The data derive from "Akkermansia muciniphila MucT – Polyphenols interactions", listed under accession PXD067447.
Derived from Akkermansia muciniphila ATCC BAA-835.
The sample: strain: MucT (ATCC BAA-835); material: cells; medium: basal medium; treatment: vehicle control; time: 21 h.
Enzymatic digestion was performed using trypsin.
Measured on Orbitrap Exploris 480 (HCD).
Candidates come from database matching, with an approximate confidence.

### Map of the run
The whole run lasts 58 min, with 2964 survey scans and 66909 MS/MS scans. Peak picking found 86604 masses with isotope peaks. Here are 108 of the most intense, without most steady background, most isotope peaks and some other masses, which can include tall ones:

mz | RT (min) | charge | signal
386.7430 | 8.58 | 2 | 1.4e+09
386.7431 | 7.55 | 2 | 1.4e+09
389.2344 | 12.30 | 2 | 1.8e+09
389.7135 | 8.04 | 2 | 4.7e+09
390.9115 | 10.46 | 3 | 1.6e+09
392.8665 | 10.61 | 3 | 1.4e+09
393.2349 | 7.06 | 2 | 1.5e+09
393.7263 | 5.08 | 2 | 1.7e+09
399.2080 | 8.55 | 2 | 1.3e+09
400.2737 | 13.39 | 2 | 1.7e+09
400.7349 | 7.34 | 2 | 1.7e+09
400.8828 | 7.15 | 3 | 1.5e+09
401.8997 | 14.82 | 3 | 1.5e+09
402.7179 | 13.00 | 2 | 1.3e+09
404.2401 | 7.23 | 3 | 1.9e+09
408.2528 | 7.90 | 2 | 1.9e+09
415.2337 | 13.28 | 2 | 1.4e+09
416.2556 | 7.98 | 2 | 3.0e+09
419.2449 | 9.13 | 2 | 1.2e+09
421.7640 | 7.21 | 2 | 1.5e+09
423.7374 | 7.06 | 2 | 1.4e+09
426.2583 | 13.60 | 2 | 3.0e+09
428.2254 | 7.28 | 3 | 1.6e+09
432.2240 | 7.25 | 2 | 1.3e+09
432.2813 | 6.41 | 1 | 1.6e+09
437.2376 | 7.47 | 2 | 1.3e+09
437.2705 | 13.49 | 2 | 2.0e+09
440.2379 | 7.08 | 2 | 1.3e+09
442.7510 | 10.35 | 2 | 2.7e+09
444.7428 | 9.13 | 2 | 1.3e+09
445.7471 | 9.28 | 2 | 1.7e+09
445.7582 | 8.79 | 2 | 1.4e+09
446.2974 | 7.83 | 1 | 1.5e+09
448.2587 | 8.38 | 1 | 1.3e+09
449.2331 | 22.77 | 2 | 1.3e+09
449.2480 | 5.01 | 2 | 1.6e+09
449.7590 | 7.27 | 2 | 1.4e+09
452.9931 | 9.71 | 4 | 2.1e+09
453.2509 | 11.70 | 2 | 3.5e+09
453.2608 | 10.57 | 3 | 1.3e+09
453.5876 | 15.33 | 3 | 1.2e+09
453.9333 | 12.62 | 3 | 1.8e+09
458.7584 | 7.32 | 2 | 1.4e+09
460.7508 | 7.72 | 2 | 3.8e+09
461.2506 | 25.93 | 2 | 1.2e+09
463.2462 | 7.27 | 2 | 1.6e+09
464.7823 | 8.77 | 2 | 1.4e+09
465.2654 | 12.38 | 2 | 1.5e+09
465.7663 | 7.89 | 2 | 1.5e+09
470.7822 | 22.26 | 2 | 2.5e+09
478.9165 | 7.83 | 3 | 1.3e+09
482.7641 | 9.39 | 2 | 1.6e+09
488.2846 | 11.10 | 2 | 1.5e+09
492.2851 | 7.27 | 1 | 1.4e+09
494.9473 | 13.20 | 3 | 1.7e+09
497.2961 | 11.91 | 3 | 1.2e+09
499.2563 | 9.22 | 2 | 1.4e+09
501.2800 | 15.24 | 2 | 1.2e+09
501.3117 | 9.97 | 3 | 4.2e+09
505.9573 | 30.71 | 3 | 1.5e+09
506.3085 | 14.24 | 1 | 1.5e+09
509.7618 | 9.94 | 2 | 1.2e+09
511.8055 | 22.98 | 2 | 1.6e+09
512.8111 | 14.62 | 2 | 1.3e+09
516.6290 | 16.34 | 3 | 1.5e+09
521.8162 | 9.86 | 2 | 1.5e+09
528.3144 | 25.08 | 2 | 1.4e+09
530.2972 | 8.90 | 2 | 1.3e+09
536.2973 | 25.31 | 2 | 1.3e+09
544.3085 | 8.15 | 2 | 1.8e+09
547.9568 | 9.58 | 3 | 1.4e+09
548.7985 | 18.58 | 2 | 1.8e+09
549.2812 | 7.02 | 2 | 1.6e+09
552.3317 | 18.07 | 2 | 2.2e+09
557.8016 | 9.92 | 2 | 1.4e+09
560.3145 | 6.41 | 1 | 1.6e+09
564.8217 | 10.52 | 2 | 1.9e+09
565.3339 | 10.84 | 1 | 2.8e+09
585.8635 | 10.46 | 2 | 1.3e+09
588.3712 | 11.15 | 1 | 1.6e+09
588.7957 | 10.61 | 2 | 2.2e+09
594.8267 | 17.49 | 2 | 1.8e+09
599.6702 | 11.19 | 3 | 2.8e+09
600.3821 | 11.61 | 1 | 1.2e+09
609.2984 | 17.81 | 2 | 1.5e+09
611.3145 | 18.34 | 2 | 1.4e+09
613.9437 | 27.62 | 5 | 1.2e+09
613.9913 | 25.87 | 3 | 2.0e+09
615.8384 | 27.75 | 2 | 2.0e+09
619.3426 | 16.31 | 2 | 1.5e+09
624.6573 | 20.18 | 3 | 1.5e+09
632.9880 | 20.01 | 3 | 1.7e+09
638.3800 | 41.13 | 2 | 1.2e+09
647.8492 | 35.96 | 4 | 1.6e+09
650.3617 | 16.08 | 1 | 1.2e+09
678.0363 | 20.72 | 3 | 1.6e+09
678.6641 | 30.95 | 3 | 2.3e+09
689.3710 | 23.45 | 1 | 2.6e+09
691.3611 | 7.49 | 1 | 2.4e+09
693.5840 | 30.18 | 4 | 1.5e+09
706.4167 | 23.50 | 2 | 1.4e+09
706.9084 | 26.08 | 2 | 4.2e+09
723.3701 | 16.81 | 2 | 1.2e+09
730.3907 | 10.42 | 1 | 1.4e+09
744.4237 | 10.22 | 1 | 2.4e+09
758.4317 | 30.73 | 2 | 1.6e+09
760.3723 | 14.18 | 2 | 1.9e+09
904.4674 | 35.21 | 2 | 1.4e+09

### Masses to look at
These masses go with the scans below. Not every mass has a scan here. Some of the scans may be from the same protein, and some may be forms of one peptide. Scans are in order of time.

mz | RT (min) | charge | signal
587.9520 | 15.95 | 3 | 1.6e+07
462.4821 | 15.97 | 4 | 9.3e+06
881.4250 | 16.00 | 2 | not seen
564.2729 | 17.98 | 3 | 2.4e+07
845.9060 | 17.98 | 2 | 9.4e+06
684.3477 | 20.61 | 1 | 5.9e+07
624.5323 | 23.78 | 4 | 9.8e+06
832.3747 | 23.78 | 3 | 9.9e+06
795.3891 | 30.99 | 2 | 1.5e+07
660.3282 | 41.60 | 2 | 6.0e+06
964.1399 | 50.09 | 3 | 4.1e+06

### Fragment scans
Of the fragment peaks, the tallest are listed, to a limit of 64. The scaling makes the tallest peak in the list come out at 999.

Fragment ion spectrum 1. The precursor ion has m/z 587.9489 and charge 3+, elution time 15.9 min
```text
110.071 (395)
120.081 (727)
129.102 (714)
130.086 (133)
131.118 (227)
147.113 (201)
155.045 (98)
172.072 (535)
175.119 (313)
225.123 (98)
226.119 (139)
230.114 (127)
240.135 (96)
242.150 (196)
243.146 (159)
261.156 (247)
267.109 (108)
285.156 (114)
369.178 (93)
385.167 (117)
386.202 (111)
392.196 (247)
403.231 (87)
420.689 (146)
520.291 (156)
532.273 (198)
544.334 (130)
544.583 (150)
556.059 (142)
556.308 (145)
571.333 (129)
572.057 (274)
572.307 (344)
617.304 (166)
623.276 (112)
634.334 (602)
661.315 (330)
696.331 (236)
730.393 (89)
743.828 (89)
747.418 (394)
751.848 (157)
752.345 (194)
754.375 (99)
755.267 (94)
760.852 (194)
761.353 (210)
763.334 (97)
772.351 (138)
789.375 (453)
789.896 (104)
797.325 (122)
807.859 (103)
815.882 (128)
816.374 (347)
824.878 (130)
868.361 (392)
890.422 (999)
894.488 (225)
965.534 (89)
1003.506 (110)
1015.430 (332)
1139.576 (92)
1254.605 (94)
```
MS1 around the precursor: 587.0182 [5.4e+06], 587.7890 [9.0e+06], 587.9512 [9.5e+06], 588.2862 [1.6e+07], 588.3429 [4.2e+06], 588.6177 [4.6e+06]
Hits: {"IQEHDC[+71.0371]AFINKMNK": "strong, 90%"}
Source protein: Beta-lactamase domain protein (Amuc_0238, B2UMD2)
Ion assignments: y1 147.113; y2 261.156; y3 392.196; y4 520.291; y5 634.334; y6 747.418; y7 894.488; y9 1139.576; y10 1254.605; y11^2 696.331; y12^2 760.852; y13^2 824.878; b2 242.150; b5 623.276; b6 797.325; b7 868.361; b8 1015.430; y1-18 129.102; y1-17 130.086; y2-18 243.146; y5-17 617.304; y6-17 730.393; y12-18^2 751.848; y12-17^2 752.345; y13-18^2 815.882; y13-17^2 816.374; b2-17 225.123; int(EH) 267.109; imm(H) 110.071; imm(F) 120.081; y12^2+i 761.353

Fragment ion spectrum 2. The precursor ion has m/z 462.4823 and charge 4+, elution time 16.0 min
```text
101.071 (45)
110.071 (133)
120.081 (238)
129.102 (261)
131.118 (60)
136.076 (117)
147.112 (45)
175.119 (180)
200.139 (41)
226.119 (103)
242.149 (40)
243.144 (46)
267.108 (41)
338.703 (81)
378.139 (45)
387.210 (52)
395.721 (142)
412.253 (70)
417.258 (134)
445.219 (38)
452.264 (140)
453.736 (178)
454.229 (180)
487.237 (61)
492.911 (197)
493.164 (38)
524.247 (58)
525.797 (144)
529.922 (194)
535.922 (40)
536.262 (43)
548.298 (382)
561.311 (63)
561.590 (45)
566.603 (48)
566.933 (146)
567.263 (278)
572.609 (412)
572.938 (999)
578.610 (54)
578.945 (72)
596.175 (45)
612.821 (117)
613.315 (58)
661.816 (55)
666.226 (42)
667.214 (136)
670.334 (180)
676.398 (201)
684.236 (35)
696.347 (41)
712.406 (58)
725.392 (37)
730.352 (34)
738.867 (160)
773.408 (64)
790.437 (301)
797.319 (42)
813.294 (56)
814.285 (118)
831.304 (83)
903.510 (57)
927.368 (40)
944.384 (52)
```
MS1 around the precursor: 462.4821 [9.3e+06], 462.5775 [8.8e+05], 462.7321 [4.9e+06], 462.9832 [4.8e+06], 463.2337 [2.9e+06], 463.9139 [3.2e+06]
Hits: {"IQEHDCAFINKMNKR": "very strong, 99%"}
Source protein: Beta-lactamase domain protein (Amuc_0238, B2UMD2)
Ion assignments: y1 175.119; y3 417.258; y4 548.298; y5 676.398; y5^2 338.703; y6 790.437; y6^2 395.721; y7 903.510; y7^2 452.264; y8^2 525.797; y9^2 561.311; y10^2 612.821; y11^2 670.334; y12^2 738.867; y12^3 492.911; y13^3 535.922; y14^3 578.610; b2 242.149; b7 797.319; b8 944.384; y6-17 773.408; y6-17^2 387.210; y11-17^2 661.816; y12-17^2 730.352; b8-17 927.368; int(NK) 243.144; int(EH) 267.108; imm(Q) 101.071; imm(H) 110.071; imm(F) 120.081; y13^3+i 536.262; y14^3+i 578.945

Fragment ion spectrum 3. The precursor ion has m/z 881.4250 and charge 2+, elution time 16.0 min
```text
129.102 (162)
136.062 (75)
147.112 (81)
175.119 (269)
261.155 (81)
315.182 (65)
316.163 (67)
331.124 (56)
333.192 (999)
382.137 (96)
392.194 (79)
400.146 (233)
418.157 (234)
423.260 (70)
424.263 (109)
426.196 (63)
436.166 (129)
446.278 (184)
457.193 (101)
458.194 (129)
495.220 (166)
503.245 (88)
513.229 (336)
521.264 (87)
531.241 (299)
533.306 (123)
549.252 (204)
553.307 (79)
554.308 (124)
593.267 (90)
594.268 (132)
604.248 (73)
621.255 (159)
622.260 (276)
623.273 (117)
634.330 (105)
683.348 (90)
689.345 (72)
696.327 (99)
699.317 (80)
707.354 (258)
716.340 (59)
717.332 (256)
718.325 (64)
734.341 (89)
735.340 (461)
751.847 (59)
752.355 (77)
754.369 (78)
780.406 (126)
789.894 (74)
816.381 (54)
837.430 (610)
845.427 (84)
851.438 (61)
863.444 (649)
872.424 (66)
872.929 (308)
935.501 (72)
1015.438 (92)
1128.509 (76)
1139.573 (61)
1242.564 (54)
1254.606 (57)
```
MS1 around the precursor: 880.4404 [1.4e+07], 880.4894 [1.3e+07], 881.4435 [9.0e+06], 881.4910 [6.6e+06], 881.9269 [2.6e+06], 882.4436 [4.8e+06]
Hits: {"IQEHDC[+71.0371]AFINKMNK": "weak, 40%"}
Source protein: Beta-lactamase domain protein (Amuc_0238, B2UMD2), if the peptide is right
Ion assignments: y1 147.112; y2 261.155; y3 392.194; y5 634.330; y9 1139.573; y10 1254.606; y11^2 696.327; b5 623.273; b8 1015.438; b9 1128.509; b10 1242.564; y1-18 129.102; y12-18^2 751.847; y13-17^2 816.381; prec-18^2 872.424; y12-18^2+i 752.355

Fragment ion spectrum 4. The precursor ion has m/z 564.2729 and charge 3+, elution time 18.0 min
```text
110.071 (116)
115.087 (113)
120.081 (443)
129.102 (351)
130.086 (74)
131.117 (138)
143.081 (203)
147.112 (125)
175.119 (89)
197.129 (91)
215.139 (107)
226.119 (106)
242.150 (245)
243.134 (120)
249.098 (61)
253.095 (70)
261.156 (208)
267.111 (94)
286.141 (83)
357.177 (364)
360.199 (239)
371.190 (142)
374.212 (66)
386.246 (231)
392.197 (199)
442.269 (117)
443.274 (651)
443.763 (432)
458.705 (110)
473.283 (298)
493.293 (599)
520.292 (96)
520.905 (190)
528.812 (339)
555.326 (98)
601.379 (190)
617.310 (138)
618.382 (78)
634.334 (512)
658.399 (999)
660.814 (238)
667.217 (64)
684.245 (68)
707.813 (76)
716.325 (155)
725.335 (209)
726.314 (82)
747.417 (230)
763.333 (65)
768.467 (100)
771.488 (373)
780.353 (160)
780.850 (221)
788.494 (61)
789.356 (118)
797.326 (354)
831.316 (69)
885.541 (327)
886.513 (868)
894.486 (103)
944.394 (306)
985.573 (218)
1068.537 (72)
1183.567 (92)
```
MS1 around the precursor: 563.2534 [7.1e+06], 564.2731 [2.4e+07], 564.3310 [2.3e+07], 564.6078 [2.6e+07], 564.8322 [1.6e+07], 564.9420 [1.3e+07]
Relative to scan 1, this peptide measures about 71.03 Da lighter. Recurring here: scan 1's b2, y1, y2, y3, y4, y5, y6 and y7. Moved by the same mass, divided by the ion's charge: scan 1's b7 to 797.326, b8 to 944.394, y9 to 1068.537, y10 to 1183.567, y11^2 to 660.814.
Hits: {"IQEHDCAFINKMNK": "very strong, 99%"}
Source protein: Beta-lactamase domain protein (Amuc_0238, B2UMD2)
Ion assignments: y1 147.112; y2 261.156; y3 392.197; y4 520.292; y5 634.334; y6 747.417; y6^2 374.212; y7 894.486; y9 1068.537; y10 1183.567; y11^2 660.814; y12^2 725.335; y13^2 789.356; b2 242.150; b3 371.190; b7 797.326; b8 944.394; y1-18 129.102; y1-17 130.086; y5-17 617.310; y12-18^2 716.325; y13-18^2 780.353; y13-17^2 780.850; imm(H) 110.071; imm(F) 120.081
Probably mixed in: AAVDLGKIGQR/2 at m/z 564.33, with b2 143.081; y1 175.119; b4 357.177; y3 360.199; y4 473.283; y5 601.379; y6 658.399; b8 768.467; y7 771.488; y8 886.513; y9 985.573

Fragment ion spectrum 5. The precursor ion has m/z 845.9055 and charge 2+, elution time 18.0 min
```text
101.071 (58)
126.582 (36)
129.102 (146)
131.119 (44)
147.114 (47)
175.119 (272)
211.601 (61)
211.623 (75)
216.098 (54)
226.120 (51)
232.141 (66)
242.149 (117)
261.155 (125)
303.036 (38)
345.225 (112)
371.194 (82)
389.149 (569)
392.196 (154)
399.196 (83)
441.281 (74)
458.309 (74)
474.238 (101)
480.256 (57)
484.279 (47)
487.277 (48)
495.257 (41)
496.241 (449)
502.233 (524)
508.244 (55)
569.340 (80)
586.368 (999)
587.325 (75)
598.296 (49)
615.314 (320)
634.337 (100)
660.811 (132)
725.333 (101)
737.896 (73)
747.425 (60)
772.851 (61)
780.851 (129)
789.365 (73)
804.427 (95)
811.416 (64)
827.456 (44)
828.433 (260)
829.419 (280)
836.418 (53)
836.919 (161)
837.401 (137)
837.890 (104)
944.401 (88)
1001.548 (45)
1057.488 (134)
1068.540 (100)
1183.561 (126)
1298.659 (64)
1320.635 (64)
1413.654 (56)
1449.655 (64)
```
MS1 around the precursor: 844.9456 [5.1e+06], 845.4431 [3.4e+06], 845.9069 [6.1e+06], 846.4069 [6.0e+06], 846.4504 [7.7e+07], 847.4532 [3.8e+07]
Same neutral mass as scan 4, at another charge and at about the same time. The peaks in common include scan 4's y3, y5, y6, y9, y10, y11^2, y12^2 and y13^2.
Hits: {"IQEHDCAFINKMNK": "very strong, 99%"}
Source protein: Beta-lactamase domain protein (Amuc_0238, B2UMD2)
Ion assignments: y1 147.114; y2 261.155; y3 392.196; y5 634.337; y6 747.425; y9 1068.540; y10 1183.561; y11 1320.635; y11^2 660.811; y12 1449.655; y12^2 725.333; y13^2 789.365; b2 242.149; b3 371.194; b4 508.244; b8 944.401; b9 1057.488; b13^2 772.851; y1-18 129.102; y13-17^2 780.851; b12-17 1413.654; a4 480.256; prec-17^2 837.401; imm(Q) 101.071

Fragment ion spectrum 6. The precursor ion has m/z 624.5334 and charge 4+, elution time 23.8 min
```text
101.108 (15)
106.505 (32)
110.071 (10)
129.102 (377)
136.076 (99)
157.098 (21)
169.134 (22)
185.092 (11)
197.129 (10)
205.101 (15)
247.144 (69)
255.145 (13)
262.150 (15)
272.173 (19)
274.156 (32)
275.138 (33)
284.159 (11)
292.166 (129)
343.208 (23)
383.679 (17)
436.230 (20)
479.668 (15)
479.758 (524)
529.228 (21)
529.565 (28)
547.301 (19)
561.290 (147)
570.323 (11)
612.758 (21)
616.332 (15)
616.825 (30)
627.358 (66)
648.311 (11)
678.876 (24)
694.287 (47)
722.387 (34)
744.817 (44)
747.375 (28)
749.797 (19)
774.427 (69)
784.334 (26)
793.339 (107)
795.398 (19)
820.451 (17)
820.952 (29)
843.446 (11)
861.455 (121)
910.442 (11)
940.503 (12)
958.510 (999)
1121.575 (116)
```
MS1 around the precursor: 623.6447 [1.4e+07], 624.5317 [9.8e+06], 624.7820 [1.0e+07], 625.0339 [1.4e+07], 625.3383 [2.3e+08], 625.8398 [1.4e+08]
Hits: {"GIHQPDVYPTYSEQDAERCMR": "strong, 90%"}
Source protein: Beta-lactamase domain protein (Amuc_0238, B2UMD2)
Ion assignments: y10^2 612.758; y11^2 694.287; y12^2 744.817; y13^2 793.339; y13^3 529.228; b4 436.230; b6 648.311; b7 747.375; b8 910.442; y13-18^2 784.334; imm(H) 110.071; imm(Y) 136.076; y13^3+i 529.565
Probably mixed in: KYPSFGNLAPR/2 at m/z 625.34, with y2 272.173; b2 292.166; y3 343.208; y6 627.358; y7 774.427; y8 861.455; y9 958.510; y10 1121.575

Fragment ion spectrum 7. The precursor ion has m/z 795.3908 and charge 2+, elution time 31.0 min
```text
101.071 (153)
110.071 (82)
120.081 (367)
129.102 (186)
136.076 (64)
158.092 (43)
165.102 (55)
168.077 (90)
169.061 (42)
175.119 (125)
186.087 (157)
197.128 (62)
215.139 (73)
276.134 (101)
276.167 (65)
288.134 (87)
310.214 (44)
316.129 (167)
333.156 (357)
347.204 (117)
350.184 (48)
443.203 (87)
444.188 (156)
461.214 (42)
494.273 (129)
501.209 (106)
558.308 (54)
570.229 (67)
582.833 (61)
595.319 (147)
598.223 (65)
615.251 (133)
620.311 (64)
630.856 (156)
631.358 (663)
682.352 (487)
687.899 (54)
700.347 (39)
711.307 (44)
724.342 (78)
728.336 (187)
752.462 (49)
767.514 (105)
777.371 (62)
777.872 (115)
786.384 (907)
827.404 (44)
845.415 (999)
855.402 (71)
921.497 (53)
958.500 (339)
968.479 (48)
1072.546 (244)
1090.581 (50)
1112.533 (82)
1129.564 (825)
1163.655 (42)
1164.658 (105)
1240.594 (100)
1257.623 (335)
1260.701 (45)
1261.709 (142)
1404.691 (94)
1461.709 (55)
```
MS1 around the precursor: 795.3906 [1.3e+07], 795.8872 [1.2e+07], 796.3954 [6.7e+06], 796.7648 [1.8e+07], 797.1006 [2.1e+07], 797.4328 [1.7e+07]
Hits: {"QGFQGNIYSTFATR": "very strong, 99%"}
Source protein: Beta-lactamase domain protein (Amuc_0238, B2UMD2)
Ion assignments: y1 175.119; y2 276.167; y3 347.204; y4 494.273; y5 595.319; y6 682.352; y7 845.415; y8 958.500; y9 1072.546; y10 1129.564; y11 1257.623; y12 1404.691; y13 1461.709; b2 186.087; b3 333.156; b4 461.214; y7-18 827.404; y10-17 1112.533; y11-17 1240.594; y11-18^2 620.311; b2-18 168.077; b2-17 169.061; b3-17 316.129; b4-18 443.203; b4-17 444.188; b5-17 501.209; b6-17 615.251; b7-17 728.336; a1 101.071; a2 158.092; prec-18^2 786.384; int(FQ) 276.134; imm(F) 120.081; imm(Y) 136.076

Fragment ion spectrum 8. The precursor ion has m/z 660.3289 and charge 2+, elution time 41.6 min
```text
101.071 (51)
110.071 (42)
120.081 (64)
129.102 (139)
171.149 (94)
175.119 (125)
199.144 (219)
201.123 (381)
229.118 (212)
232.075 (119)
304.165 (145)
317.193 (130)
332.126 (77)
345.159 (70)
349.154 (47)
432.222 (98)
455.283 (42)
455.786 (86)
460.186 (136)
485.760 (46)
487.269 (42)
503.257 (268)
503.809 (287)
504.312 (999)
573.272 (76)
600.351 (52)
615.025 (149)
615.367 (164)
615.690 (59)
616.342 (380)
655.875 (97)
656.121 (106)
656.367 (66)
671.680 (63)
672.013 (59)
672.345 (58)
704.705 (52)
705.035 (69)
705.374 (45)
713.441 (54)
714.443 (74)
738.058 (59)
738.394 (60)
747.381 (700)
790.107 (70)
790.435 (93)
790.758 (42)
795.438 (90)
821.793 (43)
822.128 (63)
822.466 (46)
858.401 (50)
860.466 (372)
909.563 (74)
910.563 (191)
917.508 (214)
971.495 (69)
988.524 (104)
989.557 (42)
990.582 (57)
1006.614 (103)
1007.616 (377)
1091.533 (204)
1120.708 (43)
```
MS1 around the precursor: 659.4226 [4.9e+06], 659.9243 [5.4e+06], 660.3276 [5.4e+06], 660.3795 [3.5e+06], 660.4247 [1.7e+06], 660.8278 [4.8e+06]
Hits: {"DLCQLMLADAAR": "moderate, 75%", "DLCQIMLADAAR": "very weak, 20%"}
Source protein: Beta-lactamase domain protein (Amuc_0238, B2UMD2)
Ion assignments for the leading candidate: y1 175.119; y3 317.193; y4 432.222; y5 503.257; y6 616.342; y7 747.381; y8 860.466; y9 988.524; y10 1091.533; b2 229.118; b3 332.126; b4 460.186; b5 573.272; y9-17 971.495; y9-18^2 485.760; a2 201.123; int(LCQ) 345.159; imm(Q) 101.071

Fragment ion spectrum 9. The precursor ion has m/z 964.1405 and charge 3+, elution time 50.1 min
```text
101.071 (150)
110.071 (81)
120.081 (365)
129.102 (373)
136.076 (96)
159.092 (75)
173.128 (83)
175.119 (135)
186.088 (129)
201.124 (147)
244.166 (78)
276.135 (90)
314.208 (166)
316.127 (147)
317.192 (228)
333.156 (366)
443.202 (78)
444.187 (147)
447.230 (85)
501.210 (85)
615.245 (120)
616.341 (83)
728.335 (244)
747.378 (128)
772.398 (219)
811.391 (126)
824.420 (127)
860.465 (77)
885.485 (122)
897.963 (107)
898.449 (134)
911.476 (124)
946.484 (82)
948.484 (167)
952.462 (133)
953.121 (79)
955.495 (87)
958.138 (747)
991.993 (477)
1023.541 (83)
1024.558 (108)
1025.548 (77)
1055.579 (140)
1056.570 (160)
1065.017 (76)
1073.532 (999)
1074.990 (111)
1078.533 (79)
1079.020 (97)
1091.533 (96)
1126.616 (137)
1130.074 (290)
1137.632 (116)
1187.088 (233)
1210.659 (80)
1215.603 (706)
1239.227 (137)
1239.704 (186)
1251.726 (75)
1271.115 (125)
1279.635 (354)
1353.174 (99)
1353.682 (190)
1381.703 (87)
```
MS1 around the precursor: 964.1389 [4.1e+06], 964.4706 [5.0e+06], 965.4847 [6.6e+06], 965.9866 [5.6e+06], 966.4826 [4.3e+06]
Against scan 7, this peptide measures about 1300.63 Da heavier. Shared peaks include scan 7's b2, b3 and y1.
Hits: {"QGFQGNIYSTFATRDLCQLMLADAAR": "moderate, 75%", "QGFQGNIYSTFATRDLCQIMLADAAR": "very weak, 20%"}
Source protein: Beta-lactamase domain protein (Amuc_0238, B2UMD2)
Ion assignments for the leading candidate: y1 175.119; y3 317.192; y6 616.341; y7 747.378; y8 860.465; y10 1091.533; y15^2 824.420; y16^2 897.963; y17^2 948.484; y18^2 991.993; y19^2 1073.532; y20^2 1130.074; y21^2 1187.088; y22^2 1215.603; y23^2 1279.635; y24^2 1353.174; b2 186.088; b3 333.156; y19-17^2 1065.017; y23-17^2 1271.115; b3-17 316.127; b4-18 443.202; b4-17 444.187; b5-17 501.210; b6-17 615.245; b7-17 728.335; a1 101.071; prec-18^3 958.138; int(FQ) 276.135; imm(F) 120.081; imm(Y) 136.076; y24^2+i 1353.682

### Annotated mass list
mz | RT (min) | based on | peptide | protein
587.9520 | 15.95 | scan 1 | IQEHDC[+71.0371]AFINKMNK | Beta-lactamase domain protein (B2UMD2)
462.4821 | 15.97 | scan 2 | IQEHDCAFINKMNKR | Beta-lactamase domain protein (B2UMD2)
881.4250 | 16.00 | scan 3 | IQEHDC[+71.0371]AFINKMNK (only a guess) | Beta-lactamase domain protein (B2UMD2), if the peptide is right
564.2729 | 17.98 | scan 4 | IQEHDCAFINKMNK | Beta-lactamase domain protein (B2UMD2)
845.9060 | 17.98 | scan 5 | IQEHDCAFINKMNK | Beta-lactamase domain protein (B2UMD2)
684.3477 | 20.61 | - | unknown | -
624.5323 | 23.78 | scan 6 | GIHQPDVYPTYSEQDAERCMR | Beta-lactamase domain protein (B2UMD2)
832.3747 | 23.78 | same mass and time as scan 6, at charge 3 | GIHQPDVYPTYSEQDAERCMR | Beta-lactamase domain protein (B2UMD2)
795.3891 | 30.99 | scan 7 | QGFQGNIYSTFATR | Beta-lactamase domain protein (B2UMD2)
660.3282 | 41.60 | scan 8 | DLCQLMLADAAR (I or L uncertain) | Beta-lactamase domain protein (B2UMD2)
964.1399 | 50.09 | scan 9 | QGFQGNIYSTFATRDLCQLMLADAAR (I or L uncertain) | Beta-lactamase domain protein (B2UMD2)

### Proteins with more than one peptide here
- Scans 1, 2, 4, 5, 6, 7, 8 and 9: 6 peptides of Beta-lactamase domain protein (Amuc_0238, B2UMD2). These scans cover residues 77-117 and 119-139 of its 468 residues. Scan 3 may belong here too.